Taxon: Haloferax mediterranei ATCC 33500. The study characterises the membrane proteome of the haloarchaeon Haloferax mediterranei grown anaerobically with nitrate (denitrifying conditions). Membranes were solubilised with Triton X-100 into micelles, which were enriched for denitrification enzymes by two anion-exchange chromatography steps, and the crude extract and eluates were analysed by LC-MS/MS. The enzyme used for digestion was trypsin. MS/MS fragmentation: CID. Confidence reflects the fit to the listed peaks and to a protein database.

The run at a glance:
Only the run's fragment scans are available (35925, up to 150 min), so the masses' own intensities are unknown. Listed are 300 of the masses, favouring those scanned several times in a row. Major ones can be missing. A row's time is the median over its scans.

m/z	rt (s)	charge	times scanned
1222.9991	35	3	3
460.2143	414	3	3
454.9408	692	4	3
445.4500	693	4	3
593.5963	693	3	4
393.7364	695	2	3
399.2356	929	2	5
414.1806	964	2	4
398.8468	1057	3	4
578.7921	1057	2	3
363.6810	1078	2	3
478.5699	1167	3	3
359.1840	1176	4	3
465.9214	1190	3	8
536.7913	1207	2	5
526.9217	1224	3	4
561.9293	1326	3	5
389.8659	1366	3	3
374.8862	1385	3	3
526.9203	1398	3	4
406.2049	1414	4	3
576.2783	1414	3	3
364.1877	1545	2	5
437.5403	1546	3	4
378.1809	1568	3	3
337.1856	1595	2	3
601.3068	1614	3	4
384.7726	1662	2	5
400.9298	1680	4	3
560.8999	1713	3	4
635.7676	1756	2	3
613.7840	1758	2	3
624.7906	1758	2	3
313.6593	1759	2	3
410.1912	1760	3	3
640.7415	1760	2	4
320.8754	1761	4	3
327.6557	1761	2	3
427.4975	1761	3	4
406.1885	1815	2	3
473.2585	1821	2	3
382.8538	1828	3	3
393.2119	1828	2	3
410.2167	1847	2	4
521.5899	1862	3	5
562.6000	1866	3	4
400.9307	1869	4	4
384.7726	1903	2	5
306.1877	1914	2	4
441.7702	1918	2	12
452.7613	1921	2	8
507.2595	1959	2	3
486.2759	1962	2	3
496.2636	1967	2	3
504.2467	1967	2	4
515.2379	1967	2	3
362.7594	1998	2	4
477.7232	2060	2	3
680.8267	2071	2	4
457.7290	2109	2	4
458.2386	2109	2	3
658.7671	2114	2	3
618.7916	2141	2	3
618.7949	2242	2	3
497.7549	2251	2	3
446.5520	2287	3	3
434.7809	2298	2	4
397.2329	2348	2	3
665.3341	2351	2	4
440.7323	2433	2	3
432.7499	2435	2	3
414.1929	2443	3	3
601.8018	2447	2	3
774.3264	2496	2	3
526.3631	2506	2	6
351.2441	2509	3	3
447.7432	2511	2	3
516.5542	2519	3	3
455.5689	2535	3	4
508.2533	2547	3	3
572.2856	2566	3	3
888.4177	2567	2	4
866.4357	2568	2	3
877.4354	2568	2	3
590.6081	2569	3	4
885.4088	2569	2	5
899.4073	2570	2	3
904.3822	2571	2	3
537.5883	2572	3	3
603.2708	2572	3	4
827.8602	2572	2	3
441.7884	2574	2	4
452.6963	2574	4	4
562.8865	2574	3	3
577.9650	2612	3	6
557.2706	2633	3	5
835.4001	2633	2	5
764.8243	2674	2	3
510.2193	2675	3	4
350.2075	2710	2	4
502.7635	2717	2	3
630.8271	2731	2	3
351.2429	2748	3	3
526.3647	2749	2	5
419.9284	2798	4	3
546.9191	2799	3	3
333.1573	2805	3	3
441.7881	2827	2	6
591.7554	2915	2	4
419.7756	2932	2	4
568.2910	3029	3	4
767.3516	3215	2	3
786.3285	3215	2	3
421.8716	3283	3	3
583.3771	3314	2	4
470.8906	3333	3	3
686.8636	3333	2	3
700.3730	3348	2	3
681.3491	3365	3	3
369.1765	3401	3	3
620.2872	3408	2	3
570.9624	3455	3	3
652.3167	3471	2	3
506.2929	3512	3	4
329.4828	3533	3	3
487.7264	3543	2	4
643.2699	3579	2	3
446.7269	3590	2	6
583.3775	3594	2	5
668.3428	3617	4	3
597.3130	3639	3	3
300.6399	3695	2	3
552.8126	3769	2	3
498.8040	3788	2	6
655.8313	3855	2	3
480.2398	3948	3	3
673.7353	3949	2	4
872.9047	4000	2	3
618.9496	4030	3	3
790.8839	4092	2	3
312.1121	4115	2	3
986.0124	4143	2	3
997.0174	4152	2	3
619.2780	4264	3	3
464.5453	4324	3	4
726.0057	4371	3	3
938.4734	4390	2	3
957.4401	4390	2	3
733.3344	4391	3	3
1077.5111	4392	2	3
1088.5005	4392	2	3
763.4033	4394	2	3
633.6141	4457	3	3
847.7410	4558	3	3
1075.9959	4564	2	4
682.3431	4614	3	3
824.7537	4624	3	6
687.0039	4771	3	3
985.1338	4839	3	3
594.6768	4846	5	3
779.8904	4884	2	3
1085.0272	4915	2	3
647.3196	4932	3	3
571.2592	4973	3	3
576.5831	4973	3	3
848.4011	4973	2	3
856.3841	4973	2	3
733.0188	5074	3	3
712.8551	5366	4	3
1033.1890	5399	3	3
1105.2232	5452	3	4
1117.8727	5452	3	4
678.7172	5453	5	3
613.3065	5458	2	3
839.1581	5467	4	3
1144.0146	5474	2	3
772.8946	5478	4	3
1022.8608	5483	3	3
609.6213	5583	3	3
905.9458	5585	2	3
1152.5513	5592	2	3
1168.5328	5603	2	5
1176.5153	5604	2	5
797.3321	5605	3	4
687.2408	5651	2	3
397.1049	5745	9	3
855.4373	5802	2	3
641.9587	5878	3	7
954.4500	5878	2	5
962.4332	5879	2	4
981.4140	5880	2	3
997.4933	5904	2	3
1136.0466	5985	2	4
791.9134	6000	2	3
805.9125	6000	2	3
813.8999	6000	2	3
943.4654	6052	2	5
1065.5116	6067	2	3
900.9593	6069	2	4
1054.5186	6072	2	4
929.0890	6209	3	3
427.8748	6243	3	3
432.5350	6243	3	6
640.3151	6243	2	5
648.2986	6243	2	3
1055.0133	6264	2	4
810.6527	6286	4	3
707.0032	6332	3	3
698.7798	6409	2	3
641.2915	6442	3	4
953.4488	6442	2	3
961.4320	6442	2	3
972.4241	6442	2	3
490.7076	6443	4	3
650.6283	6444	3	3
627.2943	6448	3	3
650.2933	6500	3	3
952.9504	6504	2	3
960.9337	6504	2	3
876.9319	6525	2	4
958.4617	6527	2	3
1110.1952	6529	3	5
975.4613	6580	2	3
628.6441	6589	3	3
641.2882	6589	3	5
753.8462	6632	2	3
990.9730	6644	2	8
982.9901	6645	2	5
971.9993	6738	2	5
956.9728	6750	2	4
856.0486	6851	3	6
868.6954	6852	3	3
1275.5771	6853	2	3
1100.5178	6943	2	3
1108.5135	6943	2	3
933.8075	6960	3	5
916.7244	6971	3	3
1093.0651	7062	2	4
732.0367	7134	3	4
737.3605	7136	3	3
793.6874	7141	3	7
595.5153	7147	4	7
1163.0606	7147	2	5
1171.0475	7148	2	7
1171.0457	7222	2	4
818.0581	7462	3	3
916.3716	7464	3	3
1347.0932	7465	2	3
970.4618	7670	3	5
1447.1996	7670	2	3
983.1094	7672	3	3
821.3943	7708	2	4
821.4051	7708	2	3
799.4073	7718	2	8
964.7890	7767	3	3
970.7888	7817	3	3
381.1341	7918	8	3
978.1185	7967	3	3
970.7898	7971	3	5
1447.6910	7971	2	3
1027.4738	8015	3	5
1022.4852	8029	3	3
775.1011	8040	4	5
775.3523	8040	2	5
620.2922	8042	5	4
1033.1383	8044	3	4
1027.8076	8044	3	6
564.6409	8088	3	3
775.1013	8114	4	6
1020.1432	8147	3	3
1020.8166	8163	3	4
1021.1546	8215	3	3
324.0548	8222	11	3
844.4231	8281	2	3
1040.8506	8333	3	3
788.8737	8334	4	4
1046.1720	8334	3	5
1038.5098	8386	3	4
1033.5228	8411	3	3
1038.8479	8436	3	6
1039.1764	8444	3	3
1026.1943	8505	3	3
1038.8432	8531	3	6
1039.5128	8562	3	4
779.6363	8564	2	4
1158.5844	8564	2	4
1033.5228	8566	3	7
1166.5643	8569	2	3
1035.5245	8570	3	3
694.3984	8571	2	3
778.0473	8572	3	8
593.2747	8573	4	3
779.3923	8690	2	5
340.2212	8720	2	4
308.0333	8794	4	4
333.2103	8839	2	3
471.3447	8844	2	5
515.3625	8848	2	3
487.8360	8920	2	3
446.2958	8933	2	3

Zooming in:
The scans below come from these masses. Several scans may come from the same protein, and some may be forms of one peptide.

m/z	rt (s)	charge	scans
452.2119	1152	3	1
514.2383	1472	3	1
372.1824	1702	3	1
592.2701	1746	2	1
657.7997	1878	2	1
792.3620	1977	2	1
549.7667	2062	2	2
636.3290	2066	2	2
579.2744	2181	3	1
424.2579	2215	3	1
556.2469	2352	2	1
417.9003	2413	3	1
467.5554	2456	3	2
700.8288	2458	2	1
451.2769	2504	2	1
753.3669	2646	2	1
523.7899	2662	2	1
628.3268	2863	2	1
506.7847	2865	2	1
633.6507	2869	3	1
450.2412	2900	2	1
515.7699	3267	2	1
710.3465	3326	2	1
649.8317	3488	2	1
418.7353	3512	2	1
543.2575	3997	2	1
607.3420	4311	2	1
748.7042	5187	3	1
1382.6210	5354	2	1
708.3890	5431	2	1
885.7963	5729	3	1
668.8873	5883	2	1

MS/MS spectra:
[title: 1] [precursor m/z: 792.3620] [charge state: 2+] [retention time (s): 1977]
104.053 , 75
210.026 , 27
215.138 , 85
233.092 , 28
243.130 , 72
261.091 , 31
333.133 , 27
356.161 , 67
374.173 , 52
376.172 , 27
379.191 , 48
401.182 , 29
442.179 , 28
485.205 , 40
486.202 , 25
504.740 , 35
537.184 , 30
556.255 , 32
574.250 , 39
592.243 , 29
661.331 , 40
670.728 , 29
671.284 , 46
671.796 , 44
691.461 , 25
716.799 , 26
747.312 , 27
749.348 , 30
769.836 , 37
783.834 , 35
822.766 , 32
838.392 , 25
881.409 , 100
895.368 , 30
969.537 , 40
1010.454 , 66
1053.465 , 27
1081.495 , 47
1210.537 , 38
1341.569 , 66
Assignments:
661.331 y5
881.409 y7 +GY
1010.454 y8 +E
1081.495 y9 +A
1210.537 y10 +E
1341.569 y11 +M
671.284 y11(2+)
243.130 b2 +EI
374.173 b3 +M
574.250 b5 +EA
401.182 y3-18
356.161 b3-18
485.205 b4-18
215.138 a2
783.834 parent-17(2+)
261.091 internal-ME
104.053 imm(M)
What it could be: {"EIMEAEGYNKDNK[+43.0058]": "80%", "EIMEAEGYNK[+43.0058]DNK": "10%"}
The doubt is over which residue is modified.

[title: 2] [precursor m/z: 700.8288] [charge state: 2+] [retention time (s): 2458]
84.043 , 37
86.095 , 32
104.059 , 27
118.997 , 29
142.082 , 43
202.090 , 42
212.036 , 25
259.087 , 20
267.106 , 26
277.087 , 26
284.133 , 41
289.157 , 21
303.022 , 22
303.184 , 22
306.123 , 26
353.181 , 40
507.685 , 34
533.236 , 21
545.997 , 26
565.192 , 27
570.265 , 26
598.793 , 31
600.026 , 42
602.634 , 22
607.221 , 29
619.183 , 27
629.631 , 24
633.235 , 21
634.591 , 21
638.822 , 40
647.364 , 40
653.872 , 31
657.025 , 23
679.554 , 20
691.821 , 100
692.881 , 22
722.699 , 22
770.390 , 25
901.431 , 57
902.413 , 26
Assignments:
570.265 y4
770.390 y6 +SI
901.431 y7 +M
598.793 y10-18(2+)
353.181 b4-18
691.821 parent-18(2+)
84.043 imm(E-18)
86.095 imm(L/I)
What it could be: {"EGIAEMSIEHER": "90%"}

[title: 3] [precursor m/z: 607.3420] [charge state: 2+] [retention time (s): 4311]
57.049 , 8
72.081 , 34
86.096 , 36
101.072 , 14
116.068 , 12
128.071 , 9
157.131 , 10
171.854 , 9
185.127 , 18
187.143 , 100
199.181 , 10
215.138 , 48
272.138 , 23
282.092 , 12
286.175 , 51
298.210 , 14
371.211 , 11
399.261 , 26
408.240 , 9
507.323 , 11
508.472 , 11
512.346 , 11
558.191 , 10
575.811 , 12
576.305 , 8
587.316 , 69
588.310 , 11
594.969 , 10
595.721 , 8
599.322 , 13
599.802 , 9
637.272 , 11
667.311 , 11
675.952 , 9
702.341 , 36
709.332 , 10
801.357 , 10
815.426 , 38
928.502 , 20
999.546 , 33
Assignments:
587.316 y5
702.341 y6 +D
815.426 y7 +I
928.502 y8 +L
999.546 y9 +A
215.138 b2 +TL
286.175 b3 +A
399.261 b4 +L
512.346 b5 +I
187.143 a2
185.127 internal-LA
298.210 internal-LAL
86.096 imm(L/I)
What it could be: {"TLALIDPDSIR": "99%"}

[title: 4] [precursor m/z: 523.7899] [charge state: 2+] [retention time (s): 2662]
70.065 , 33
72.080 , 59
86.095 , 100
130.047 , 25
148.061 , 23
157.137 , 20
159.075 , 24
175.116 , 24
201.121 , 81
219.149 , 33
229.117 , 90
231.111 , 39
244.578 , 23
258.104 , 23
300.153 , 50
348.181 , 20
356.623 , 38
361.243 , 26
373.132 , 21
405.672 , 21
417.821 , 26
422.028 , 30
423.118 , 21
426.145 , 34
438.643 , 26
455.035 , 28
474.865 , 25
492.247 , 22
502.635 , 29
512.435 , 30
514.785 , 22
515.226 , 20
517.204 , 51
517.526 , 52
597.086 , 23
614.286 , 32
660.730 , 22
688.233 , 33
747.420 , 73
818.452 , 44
Assignments:
361.243 y3 +TLK
747.420 y7
818.452 y8 +A
229.117 b2 +LD
300.153 b3 +A
201.121 a2
514.785 parent-18(2+)
373.132 internal-DAGE
86.095 imm(L/I)
What it could be: {"LDAGESITLK": "90%"}

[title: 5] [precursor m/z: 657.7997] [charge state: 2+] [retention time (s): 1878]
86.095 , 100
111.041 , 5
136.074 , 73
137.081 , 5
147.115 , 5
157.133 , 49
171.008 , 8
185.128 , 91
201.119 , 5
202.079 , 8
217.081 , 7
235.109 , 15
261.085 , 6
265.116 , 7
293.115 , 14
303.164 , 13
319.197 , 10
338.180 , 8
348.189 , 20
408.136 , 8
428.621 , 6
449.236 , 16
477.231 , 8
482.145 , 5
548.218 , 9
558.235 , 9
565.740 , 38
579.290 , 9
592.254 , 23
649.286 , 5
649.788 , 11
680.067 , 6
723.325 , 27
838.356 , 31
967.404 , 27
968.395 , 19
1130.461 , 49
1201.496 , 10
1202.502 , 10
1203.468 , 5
Assignments:
147.115 y1 +K
319.197 y3 +TA
579.290 y5 +EM
723.325 y7 +GS
838.356 y8 +D
967.404 y9 +E
1130.461 y10 +Y
565.740 y10(2+)
1201.496 y11 +A
185.128 b2 +IA
348.189 b3 +Y
477.231 b4 +E
592.254 b5 +D
649.286 b6 +G
201.119 y2-17
157.133 a2
449.236 a4
217.081 internal-SE
235.109 internal-AY
408.136 internal-YED
86.095 imm(L/I)
136.074 imm(Y)
1202.502 y11+i
What it could be: {"IAYEDGSEMTAK": "99%"}

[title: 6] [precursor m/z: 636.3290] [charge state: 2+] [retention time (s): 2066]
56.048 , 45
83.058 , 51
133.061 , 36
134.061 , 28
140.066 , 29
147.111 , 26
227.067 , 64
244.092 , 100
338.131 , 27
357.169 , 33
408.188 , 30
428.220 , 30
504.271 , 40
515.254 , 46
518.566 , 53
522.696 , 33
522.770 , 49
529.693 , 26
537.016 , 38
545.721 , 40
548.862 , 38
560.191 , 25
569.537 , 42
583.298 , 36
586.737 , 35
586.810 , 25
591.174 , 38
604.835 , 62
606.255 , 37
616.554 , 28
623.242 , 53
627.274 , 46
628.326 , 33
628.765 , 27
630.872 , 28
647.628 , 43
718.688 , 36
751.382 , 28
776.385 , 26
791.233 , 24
Assignments:
147.111 y1 +K
408.188 y3 +NM[+15.9949]
244.092 b2 +DQ
428.220 b4 +LA
515.254 b5 +S
751.382 b7 +VH
227.067 b2-17
What it could be: {"DQLASVHINM[+15.9949]K": "98%"}

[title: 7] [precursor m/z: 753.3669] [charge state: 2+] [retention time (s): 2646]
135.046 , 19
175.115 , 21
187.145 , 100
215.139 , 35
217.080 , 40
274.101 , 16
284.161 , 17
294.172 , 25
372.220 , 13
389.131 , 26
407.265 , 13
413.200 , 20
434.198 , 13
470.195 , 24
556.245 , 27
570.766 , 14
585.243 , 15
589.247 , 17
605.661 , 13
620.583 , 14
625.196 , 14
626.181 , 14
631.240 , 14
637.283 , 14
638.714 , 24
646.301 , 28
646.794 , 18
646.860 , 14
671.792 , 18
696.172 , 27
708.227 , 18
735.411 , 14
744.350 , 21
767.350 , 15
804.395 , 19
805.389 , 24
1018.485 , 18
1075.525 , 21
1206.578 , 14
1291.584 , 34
Assignments:
804.395 y6
1018.485 y8 +DV
1075.525 y9 +G
1291.584 y11 +SE
646.301 y11(2+)
215.139 b2 +TI
637.283 y11-18(2+)
284.161 b3-18
413.200 b4-18
585.243 b6-18
187.145 a2
744.350 parent-18(2+)
274.101 internal-SEG
389.131 internal-SEGD
What it could be: {"TISEGDVTYDLHR": "90%"}

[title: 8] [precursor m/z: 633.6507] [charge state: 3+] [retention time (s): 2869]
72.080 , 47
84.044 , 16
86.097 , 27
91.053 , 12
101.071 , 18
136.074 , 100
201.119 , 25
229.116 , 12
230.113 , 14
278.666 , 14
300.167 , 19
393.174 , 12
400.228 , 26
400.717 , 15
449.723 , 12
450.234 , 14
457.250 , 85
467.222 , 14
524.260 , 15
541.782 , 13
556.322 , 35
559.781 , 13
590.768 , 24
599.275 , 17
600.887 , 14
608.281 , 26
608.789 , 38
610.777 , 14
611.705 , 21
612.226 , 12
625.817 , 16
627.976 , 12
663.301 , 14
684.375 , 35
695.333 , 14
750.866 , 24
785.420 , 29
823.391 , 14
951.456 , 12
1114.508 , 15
Assignments:
400.228 y4
457.250 y5 +G
556.322 y6 +V
278.666 y6(2+)
684.375 y7 +Q
785.420 y8 +T
229.116 b2 +EV
695.333 b6
823.391 b7 +Q
951.456 b8 +Q
1114.508 b9 +Y
608.281 b10(2+) +T
467.222 b8-18(2+)
599.275 b10-18(2+)
663.301 b11-18(2+)
627.976 parent-17(3+)
230.113 internal-TQ
393.174 internal-QYT
72.080 imm(V)
84.044 imm(E-18)
86.097 imm(L/I)
101.071 imm(Q)
136.074 imm(Y)
What it could be: {"EVTDHIQQYTQVGGARP": "99%"}

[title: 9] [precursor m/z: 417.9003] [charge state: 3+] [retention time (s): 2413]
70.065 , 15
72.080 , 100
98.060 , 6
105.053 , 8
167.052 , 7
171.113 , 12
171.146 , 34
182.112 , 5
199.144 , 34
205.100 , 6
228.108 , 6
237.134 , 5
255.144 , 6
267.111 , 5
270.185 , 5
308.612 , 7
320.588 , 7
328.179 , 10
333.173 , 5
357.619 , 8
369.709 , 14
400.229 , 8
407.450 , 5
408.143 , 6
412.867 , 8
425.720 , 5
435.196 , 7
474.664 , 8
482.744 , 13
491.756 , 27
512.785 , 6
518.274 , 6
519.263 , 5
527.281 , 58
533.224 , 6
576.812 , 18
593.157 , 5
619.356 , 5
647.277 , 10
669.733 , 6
Assignments:
619.356 y5
491.756 y8(2+) +PEH
527.281 y9(2+) +A
576.812 y10(2+) +V
199.144 b2 +VV
270.185 b3 +A
255.144 y2-17
369.709 y6-18(2+)
482.744 y8-18(2+)
518.274 y9-18(2+)
171.146 a2
171.113 internal-VA
267.111 internal-EH
435.196 internal-APEH
70.065 imm(P)
72.080 imm(V)
What it could be: {"VVAPEHTFVPR": "90%"}

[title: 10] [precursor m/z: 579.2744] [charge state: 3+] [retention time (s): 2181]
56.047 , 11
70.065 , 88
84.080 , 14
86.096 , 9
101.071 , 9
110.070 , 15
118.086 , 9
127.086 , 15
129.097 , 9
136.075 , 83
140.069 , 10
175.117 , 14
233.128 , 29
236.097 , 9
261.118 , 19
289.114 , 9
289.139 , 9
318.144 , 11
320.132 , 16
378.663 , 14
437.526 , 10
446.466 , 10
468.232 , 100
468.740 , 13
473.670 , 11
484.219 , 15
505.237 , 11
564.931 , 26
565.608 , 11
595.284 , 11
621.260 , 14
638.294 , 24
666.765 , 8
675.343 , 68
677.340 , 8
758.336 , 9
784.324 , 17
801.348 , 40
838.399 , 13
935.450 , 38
Assignments:
175.117 y1 +R
505.237 y4 +NES
675.343 y6 +GI
838.399 y7 +Y
935.450 y8 +P
468.232 y8(2+)
638.294 b5
801.348 b6 +Y
320.132 b3-18
621.260 b5-17
784.324 b6-17
318.144 internal-PYG
595.284 internal-K[+43.0058]YPY
70.065 imm(P)
86.096 imm(L/I)
110.070 imm(H)
136.075 imm(Y)
What it could be: {"HAEEK[+43.0058]YPYGINESR": "25%", "[+43.0058]-HAEEKYPYGINESR": "15%"}
The doubt is over which residue is modified.

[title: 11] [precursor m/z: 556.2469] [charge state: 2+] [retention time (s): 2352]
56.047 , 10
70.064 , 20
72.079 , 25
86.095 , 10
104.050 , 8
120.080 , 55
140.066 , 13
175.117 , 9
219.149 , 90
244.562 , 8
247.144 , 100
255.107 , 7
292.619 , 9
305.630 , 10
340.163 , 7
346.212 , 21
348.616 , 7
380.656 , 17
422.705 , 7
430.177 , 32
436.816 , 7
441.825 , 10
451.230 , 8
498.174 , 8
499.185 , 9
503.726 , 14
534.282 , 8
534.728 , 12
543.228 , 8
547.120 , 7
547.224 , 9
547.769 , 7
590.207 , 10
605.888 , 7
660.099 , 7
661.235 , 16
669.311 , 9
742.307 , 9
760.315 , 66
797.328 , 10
Assignments: no assignments
What it could be: unidentified

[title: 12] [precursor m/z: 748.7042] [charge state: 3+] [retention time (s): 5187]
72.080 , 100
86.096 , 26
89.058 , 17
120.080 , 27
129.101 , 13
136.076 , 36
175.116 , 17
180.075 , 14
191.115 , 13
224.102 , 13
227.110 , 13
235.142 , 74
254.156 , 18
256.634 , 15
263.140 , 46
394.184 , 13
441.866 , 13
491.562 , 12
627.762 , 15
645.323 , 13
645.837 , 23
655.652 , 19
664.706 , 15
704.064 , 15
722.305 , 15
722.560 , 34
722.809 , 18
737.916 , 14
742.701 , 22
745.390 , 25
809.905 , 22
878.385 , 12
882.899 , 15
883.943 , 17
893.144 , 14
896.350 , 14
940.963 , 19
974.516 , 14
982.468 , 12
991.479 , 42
Assignments:
175.116 y1 +R
974.516 y8
645.323 y11(2+) +SDL
745.390 y13(2+) +TV
809.905 y14(2+) +E
940.963 y16(2+) +DF
991.479 y17(2+) +T
263.140 b2 +VY
982.468 y17-18(2+)
235.142 a2
742.701 parent-18(3+)
72.080 imm(V)
86.096 imm(L/I)
120.080 imm(F)
136.076 imm(Y)
What it could be: {"VYTDFETVSDLSHSEFLVR": "90%"}

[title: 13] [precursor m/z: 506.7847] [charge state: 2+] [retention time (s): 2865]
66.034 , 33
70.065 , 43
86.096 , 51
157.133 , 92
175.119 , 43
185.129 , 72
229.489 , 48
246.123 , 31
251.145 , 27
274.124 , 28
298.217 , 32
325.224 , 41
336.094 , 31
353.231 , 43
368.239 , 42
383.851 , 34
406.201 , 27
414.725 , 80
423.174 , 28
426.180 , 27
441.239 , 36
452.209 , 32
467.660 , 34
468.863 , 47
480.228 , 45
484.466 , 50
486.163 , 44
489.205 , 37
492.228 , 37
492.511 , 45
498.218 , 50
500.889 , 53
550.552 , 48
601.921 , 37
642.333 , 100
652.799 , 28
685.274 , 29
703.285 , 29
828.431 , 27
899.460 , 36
Assignments: no assignments
What it could be: no peptide assigned

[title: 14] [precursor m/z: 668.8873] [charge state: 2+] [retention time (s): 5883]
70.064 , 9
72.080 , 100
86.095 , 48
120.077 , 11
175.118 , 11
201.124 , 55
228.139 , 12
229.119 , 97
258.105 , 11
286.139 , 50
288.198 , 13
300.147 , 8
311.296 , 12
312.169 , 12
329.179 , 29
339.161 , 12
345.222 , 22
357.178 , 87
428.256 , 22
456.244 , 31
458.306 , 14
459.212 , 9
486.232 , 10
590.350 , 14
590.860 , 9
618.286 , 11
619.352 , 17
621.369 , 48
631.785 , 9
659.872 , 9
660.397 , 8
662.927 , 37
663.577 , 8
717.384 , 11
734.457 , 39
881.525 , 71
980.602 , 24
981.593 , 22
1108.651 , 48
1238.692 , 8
Assignments:
175.118 y1 +R
288.198 y2 +L
345.222 y3 +G
458.306 y4 +L
621.369 y5 +Y
734.457 y6 +L
881.525 y7 +F
980.602 y8 +V
1108.651 y10 +GA
619.352 y11(2+) +E
229.119 b2 +VE
286.139 b3 +G
357.178 b4 +A
456.244 b5 +V
339.161 b4-18
201.124 a2
329.179 a4
659.872 parent-18(2+)
72.080 imm(V)
86.095 imm(L/I)
What it could be: {"VEGAVFLYLGLR": "99%"}

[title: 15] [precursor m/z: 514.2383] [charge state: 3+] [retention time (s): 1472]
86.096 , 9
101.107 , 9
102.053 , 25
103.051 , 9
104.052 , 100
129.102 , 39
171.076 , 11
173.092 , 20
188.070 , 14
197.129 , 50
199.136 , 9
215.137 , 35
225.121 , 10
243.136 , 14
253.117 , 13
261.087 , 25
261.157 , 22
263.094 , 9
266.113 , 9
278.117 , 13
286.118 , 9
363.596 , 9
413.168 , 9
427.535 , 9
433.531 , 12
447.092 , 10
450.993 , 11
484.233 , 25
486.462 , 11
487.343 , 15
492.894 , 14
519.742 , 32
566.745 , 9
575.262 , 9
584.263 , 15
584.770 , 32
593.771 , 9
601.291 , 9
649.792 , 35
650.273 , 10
Assignments:
261.157 y2 +NK
484.233 y8(2+)
519.742 y9(2+) +A
584.263 y10(2+) +E
649.792 y11(2+) +M
433.531 y11(3+)
243.136 b2 +EI
129.102 y1-18
601.291 y5-17
575.262 y10-18(2+)
225.121 b2-18
102.053 a1
215.137 a2
278.117 internal-YN
86.096 imm(L/I)
101.107 imm(K)
104.052 imm(M)
What it could be: {"EIMEAEGYNKDNK": "90%"}

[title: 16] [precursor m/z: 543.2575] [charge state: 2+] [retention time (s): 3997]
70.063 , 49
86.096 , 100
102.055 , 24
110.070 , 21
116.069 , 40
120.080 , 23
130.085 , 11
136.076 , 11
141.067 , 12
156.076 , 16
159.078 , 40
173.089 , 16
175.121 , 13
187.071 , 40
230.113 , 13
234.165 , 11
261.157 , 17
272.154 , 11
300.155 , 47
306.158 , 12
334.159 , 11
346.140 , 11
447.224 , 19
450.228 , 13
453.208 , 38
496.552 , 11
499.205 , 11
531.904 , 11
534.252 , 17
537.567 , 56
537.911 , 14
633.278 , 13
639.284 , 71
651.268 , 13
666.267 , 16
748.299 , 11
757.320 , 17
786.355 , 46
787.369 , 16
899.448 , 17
Assignments:
175.121 y1 +R
453.208 y3 +YD
639.284 y4 +W
786.355 y5 +F
899.448 y6 +L
450.228 y6(2+)
187.071 b2 +GE
300.155 b3 +L
447.224 b4 +F
159.078 a2
534.252 parent-18(2+)
86.096 imm(L/I)
102.055 imm(E)
120.080 imm(F)
136.076 imm(Y)
What it could be: {"GELFWYDR": "98%"}

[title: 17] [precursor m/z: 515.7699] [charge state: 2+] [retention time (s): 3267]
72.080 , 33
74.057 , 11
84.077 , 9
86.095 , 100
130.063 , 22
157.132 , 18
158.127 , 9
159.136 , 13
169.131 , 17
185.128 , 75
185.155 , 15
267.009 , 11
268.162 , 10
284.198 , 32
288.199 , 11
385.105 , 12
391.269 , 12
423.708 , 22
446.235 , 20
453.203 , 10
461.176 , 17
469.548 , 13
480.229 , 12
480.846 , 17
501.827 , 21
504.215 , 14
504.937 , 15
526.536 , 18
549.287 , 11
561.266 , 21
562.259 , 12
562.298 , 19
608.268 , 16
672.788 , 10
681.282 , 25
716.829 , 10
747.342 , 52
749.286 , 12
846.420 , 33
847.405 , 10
Assignments:
446.235 y4
561.266 y5 +D
747.342 y6 +W
846.420 y7 +V
423.708 y7(2+)
185.128 b2 +AL
284.198 b3 +V
157.132 a2
72.080 imm(V)
86.095 imm(L/I)
What it could be: {"ALVWDGVDR": "98%"}

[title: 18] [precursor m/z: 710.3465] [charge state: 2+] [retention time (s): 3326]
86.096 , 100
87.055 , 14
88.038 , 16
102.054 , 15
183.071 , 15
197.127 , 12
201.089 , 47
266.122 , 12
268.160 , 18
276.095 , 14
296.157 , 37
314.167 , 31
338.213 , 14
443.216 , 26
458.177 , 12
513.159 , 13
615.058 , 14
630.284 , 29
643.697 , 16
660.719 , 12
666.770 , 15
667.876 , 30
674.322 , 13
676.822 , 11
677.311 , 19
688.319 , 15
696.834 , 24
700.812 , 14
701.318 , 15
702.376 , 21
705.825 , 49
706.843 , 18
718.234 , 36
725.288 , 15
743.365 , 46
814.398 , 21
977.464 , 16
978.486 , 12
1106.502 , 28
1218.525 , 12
Assignments:
630.284 y5
743.365 y6 +I
814.398 y7 +A
977.464 y8 +Y
1106.502 y9 +E
201.089 b2 +EA
314.167 b3 +I
443.216 b4 +E
677.311 b6 +YA
296.157 b3-18
102.054 a1
86.096 imm(L/I)
87.055 imm(N)
88.038 imm(D)
What it could be: {"EAIEYAIENDRP": "99%"}

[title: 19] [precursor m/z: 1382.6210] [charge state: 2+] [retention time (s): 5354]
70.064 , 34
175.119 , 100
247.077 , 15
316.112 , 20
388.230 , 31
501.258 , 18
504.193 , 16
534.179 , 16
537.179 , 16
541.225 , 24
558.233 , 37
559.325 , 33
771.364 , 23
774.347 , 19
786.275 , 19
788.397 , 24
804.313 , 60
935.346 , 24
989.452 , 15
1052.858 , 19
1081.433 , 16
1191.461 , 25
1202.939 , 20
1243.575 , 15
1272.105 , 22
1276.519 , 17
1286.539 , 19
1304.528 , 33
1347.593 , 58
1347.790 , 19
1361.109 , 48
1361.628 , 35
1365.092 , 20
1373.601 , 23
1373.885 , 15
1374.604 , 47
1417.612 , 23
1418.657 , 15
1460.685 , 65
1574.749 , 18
Assignments: no assignments
What it could be: no reliable match

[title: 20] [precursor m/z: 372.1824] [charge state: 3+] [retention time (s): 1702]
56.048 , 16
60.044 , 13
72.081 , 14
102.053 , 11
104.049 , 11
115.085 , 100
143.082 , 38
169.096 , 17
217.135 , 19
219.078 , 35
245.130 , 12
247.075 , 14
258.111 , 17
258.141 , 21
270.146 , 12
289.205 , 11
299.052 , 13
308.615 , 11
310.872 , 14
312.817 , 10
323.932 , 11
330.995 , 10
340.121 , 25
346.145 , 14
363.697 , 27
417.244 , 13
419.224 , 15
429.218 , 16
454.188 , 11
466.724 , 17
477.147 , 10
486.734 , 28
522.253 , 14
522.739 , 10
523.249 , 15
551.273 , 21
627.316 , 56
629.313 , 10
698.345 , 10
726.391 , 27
Assignments:
627.316 y5
726.391 y6 +V
363.697 y6(2+)
429.218 y7(2+) +M
486.734 y8(2+) +D
522.253 y9(2+) +A
143.082 b2 +AA
258.111 b3 +D
115.085 a2
219.078 internal-DM-28
247.075 internal-DM
346.145 internal-DMV
60.044 imm(S)
72.081 imm(V)
What it could be: {"AADMVSDHIR": "99%"}

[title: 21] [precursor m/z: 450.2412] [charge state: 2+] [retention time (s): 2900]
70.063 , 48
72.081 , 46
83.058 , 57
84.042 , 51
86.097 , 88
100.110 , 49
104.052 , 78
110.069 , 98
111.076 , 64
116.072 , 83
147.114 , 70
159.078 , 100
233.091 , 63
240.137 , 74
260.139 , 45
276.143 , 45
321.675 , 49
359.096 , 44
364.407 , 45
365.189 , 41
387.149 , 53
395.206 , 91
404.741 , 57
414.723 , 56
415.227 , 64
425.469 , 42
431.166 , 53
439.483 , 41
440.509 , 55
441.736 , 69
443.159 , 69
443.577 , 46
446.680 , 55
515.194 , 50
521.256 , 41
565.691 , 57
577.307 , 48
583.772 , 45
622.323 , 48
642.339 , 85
Assignments:
147.114 y1 +K
642.339 y5
321.675 y5(2+)
414.723 y7(2+) +SV
159.078 b2 +AS
395.206 b4 +VH
622.323 b6 +IN
240.137 b3-18
441.736 parent-17(2+)
72.081 imm(V)
86.097 imm(L/I)
104.052 imm(M)
110.069 imm(H)
What it could be: {"ASVHINMK": "98%"}

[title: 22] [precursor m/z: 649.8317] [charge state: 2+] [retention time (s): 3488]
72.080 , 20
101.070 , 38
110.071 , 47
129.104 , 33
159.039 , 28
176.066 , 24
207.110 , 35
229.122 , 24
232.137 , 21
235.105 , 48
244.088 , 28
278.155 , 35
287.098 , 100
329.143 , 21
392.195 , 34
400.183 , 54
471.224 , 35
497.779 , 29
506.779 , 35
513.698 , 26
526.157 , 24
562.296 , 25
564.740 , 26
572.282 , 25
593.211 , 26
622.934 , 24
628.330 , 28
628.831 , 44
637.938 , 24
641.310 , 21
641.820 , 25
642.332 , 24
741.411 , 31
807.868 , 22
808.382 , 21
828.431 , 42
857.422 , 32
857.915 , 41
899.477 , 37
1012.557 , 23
Assignments:
278.155 y2 +MK
392.195 y3 +N
642.332 y5 +HI
741.411 y6 +V
828.431 y7 +S
899.477 y8 +A
1012.557 y9 +L
506.779 y9(2+)
159.039 b1 +[+43.0058]-D
287.098 b2 +Q
400.183 b3 +L
471.224 b4 +A
497.779 y9-18(2+)
562.296 y10-17(2+)
641.310 parent-17(2+)
72.080 imm(V)
101.070 imm(Q)
110.071 imm(H)
What it could be: {"[+43.0058]-DQLASVHINMK": "90%"}

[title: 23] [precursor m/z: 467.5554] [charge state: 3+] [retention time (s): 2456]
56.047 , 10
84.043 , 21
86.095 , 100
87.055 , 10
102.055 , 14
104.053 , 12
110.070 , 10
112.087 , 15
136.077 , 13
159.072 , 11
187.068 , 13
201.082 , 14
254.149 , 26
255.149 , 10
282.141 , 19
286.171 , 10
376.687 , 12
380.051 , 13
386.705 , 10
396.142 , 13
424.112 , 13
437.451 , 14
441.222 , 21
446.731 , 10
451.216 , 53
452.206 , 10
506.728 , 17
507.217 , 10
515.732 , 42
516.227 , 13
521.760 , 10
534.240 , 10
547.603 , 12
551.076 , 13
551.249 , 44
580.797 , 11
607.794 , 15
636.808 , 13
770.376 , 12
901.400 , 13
Assignments:
441.222 y3 +HER
770.376 y6 +SIE
451.216 y7(2+) +M
515.732 y8(2+) +E
551.249 y9(2+) +A
607.794 y10(2+) +I
187.068 b2 +EG
376.687 y6-18(2+)
506.728 y8-18(2+)
507.217 y8-17(2+)
282.141 b3-18
102.055 a1
86.095 imm(L/I)
104.053 imm(M)
110.070 imm(H)
112.087 imm(R-17)
What it could be: {"EGIAEMSIEHER": "99%"}

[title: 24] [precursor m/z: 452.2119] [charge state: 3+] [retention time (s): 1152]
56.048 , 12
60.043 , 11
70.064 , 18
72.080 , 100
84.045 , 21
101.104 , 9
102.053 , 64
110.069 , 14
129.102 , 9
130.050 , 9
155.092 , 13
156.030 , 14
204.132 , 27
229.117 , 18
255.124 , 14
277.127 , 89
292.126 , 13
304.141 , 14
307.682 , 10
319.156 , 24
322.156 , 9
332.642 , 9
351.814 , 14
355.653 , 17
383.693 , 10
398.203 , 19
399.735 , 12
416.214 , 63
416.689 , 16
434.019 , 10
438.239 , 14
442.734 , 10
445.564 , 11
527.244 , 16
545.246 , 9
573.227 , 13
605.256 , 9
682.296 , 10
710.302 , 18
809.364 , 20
Assignments: no assignments
What it could be: unknown

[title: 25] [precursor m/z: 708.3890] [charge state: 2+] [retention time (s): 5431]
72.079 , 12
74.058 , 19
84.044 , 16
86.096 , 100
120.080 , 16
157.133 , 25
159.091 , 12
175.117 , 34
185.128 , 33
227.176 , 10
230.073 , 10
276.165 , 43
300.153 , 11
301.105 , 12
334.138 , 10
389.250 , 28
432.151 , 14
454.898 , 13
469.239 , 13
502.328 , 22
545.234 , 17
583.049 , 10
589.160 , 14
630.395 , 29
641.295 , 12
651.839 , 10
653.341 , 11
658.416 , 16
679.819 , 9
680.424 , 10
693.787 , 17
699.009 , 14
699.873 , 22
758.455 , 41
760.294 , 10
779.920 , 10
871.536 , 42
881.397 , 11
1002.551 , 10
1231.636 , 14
Assignments:
175.117 y1 +R
276.165 y2 +T
389.250 y3 +L
502.328 y4 +L
630.395 y5 +Q
758.455 y6 +Q
871.536 y7 +L
1231.636 y10 +DNM
651.839 y11(2+) +A
185.128 b2 +IA
300.153 b3 +D
545.234 b5 +NM
641.295 b6-17
157.133 a2
699.873 parent-17(2+)
227.176 internal-LL
432.151 internal-ADNM
84.044 imm(Q-17)
86.096 imm(L/I)
What it could be: {"IADNMLQQLLTR": "99%"}

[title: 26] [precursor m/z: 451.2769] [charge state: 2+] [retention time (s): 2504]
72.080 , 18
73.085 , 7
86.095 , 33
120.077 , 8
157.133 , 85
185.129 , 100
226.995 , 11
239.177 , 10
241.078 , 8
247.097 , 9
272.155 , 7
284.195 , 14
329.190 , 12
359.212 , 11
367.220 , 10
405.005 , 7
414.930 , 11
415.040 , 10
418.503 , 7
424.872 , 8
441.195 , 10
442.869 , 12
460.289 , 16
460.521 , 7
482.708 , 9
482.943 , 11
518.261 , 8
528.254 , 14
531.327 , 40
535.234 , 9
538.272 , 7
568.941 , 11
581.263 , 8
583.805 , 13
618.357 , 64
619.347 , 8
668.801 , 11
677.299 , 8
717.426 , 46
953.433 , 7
Assignments:
460.289 y4
531.327 y5 +A
618.357 y6 +S
717.426 y7 +V
185.129 b2 +AI
284.195 b3 +V
157.133 a2
72.080 imm(V)
86.095 imm(L/I)
What it could be: {"AIVSAATLR": "99%"}

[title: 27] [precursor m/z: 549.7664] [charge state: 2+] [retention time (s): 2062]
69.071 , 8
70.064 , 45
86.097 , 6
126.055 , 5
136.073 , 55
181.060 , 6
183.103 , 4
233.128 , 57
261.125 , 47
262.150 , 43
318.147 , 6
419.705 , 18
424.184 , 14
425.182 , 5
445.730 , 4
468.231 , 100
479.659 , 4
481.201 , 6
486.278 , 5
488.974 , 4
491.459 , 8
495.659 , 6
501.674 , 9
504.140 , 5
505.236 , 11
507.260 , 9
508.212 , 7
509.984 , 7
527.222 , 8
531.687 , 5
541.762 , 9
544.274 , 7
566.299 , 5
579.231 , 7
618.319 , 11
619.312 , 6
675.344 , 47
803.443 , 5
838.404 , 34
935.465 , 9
Assignments:
262.150 y2 +SR
505.236 y4 +NE
618.319 y5 +I
675.344 y6 +G
838.404 y7 +Y
419.705 y7(2+)
935.465 y8 +P
468.231 y8(2+)
261.125 b2 +YP
424.184 b3 +Y
481.201 b4 +G
233.128 a2
70.064 imm(P)
86.097 imm(L/I)
136.073 imm(Y)
What it could be: {"YPYGINESR": "99%"}

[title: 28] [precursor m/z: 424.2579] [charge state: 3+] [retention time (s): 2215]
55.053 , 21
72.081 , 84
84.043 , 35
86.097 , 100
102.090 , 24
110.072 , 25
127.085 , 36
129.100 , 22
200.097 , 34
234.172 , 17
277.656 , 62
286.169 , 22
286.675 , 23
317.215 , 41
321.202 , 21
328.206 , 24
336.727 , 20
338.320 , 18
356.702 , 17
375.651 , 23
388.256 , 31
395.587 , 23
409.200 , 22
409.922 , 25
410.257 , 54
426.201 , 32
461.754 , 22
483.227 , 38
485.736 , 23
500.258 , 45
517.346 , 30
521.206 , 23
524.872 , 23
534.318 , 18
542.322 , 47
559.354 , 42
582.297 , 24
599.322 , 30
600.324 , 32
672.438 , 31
Assignments:
559.354 y5
672.438 y6 +L
599.322 b5
534.318 b9(2+)
542.322 y5-17
328.206 y6-17(2+)
582.297 b5-17
84.043 imm(Q-17)
86.097 imm(L/I)
What it could be: {"SLRQNLIKNGK": "50%"}

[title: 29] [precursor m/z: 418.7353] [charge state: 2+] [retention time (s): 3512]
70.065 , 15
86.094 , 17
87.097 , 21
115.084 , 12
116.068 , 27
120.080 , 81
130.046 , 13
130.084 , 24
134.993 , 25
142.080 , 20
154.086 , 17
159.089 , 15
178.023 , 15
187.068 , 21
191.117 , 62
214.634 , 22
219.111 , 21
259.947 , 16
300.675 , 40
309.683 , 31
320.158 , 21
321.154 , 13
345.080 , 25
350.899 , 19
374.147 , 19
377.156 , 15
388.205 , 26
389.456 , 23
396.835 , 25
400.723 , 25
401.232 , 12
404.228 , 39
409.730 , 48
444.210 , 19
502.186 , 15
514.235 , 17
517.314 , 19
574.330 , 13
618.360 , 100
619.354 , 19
Assignments:
404.228 y3 +TQR
517.314 y4 +L
618.360 y5 +T
309.683 y5(2+)
219.111 b2 +FA
320.158 b3 +T
300.675 y5-18(2+)
191.117 a2
409.730 parent-18(2+)
86.094 imm(L/I)
120.080 imm(F)
What it could be: {"FATLTQR": "70%"}

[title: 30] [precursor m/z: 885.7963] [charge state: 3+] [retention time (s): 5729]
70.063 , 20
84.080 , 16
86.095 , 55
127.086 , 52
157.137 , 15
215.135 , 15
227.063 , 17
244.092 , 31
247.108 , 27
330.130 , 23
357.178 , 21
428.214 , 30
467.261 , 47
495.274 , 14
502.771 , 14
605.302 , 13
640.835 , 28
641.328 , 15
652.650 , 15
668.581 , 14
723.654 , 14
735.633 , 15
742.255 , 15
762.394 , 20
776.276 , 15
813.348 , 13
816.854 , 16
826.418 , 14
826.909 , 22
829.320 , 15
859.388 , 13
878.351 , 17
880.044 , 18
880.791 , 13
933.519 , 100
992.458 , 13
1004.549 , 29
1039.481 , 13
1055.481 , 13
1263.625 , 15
Assignments:
933.519 y8
467.261 y8(2+)
1004.549 y9 +A
502.771 y9(2+)
244.092 b2 +DQ
357.178 b3 +L
428.214 b4 +A
640.835 b11(2+)
826.418 b14(2+) +IEE
227.063 b2-17
1263.625 b11-17
330.130 internal-EEA
70.063 imm(P)
86.095 imm(L/I)
What it could be: {"DQLASVHINMK[+43.0058]IEEAPFATLTQR": "25%"}

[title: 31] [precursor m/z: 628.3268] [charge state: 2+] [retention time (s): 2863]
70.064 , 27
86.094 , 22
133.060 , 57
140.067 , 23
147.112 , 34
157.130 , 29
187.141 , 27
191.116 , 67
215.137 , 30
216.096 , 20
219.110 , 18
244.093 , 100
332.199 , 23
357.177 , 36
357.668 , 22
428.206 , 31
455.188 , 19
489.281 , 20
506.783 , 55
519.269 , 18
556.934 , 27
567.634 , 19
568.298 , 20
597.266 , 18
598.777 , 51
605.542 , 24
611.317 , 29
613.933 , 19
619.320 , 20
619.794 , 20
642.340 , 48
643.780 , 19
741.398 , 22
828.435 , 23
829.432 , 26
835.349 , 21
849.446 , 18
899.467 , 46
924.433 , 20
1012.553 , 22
Compared with scan 22, this peptide measures about 43.01 Da lighter. Recurring here: scan 22's y5, y6, y7, y8, y9 and y9(2+). Shifted by that mass: that scan's b2 to 244.093, b3 to 357.177, b4 to 428.206.
Assignments:
147.112 y1 +K
642.340 y5
741.398 y6 +V
828.435 y7 +S
899.467 y8 +A
1012.553 y9 +L
506.783 y9(2+)
244.093 b2 +DQ
357.177 b3 +L
428.206 b4 +A
216.096 a2
619.320 parent-18(2+)
86.094 imm(L/I)
What it could be: {"DQLASVHINMK": "99%"}

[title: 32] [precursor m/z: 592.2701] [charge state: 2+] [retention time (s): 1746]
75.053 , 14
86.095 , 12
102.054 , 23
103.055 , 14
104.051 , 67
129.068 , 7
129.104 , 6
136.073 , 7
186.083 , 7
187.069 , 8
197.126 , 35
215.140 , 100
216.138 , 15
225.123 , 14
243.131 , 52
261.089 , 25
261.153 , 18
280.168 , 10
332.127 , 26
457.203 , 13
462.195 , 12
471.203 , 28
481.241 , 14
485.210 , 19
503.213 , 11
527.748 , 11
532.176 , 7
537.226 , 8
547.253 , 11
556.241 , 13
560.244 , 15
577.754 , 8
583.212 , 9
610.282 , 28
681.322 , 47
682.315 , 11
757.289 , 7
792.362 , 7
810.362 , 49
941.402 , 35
Relative to scan 15, the neutral mass is about 357.17 Da lighter. The peaks in common include that scan's b2 and y2. Moved by the same mass, divided by the ion's charge: scan 15's y11(2+) to 471.203 (y8(2+) here).
Assignments:
261.153 y2 +NK
481.241 y4 +GY
610.282 y5 +E
681.322 y6 +A
810.362 y7 +E
941.402 y8 +M
471.203 y8(2+)
527.748 y9(2+) +I
243.131 b2 +EI
503.213 b4 +ME
129.104 y1-18
792.362 y7-18
462.195 y8-18(2+)
225.123 b2-18
485.210 b4-18
556.241 b5-18
102.054 a1
215.140 a2
187.069 internal-EG
261.089 internal-ME
332.127 internal-MEA
86.095 imm(L/I)
104.051 imm(M)
136.073 imm(Y)
What it could be: {"EIMEAEGYNK": "99%"}

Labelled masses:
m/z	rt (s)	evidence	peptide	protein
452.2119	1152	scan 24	no label	-
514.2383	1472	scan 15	EIMEAEGYNKDNK	dppA
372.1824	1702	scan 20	AADMVSDHIR	dnaN
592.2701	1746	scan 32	EIMEAEGYNK	dppA
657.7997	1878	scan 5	IAYEDGSEMTAK	Uncharacterized protein (I3R6W6)
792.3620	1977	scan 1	EIMEAEGYNKDNK[+43.0058] (site uncertain)	dppA
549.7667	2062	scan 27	YPYGINESR	dppA
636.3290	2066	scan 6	DQLASVHINM[+15.9949]K	dppA
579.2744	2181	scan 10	HAEEK[+43.0058]YPYGINESR (only a guess)	dppA, if the peptide is right
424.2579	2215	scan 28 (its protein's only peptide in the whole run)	SLRQNLIKNGK (only a guess)	PGA of Sus scrofa, a contaminant, if the peptide is right (rests on one peptide)
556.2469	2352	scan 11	no label	-
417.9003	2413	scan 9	VVAPEHTFVPR	endA
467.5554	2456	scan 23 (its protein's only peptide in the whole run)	EGIAEMSIEHER	DUF7130 domain-containing protein (I3R0Q8) (rests on one peptide)
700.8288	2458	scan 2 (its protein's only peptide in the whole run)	EGIAEMSIEHER	DUF7130 domain-containing protein (I3R0Q8) (rests on one peptide)
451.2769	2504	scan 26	AIVSAATLR	dnaN
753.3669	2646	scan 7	TISEGDVTYDLHR	icd
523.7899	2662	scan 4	LDAGESITLK	Amphi-Trp domain-containing protein (I3R711)
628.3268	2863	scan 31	DQLASVHINMK	dppA
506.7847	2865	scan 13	no label	-
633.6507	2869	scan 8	EVTDHIQQYTQVGGARP	psmA
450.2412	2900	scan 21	ASVHINMK	dppA
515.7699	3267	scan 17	ALVWDGVDR	endA
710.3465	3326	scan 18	EAIEYAIENDRP	icd
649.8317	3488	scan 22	[+43.0058]-DQLASVHINMK	dppA
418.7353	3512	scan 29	FATLTQR (uncertain)	dppA, if the peptide is right
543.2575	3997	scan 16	GELFWYDR	dppA
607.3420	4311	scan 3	TLALIDPDSIR	dnaN
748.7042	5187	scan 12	VYTDFETVSDLSHSEFLVR	endA
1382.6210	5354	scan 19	no label	-
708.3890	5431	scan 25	IADNMLQQLLTR	icd
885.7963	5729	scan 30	DQLASVHINMK[+43.0058]IEEAPFATLTQR (only a guess)	dppA, if the peptide is right
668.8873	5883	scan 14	VEGAVFLYLGLR	Uncharacterized protein (I3R6W6)

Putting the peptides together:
- Scans 1, 6, 15, 16, 21, 22, 27, 31 and 32: 6 peptides of ABC transporter substrate-binding protein (dppA, I3R0P6). These scans cover residues 410-418, 424-436, 458-468 and 583-590 of its 615 residues. Scans 10, 29 and 30 may belong here too.
- Scans 3, 20 and 26: 3 peptides of DNA polymerase sliding clamp (dnaN, I3R107). These scans cover residues 4-12, 107-117 and 144-153 of its 247 residues.
- Scans 5 and 14: 2 peptides of Uncharacterized protein (HFX_2289, I3R6W6). These scans cover residues 27-38 and 47-58 of its 68 residues.
- Scans 7, 18 and 25: 3 peptides of Isocitrate dehydrogenase (NADP(+)) (icd, I3R7T1). These scans cover residues 210-221, 280-291 and 382-394 of its 419 residues.
- Scans 9, 12 and 17: 3 peptides of tRNA-splicing endonuclease (endA, I3R8Q0). These scans cover residues 180-188 and 273-302 of its 339 residues.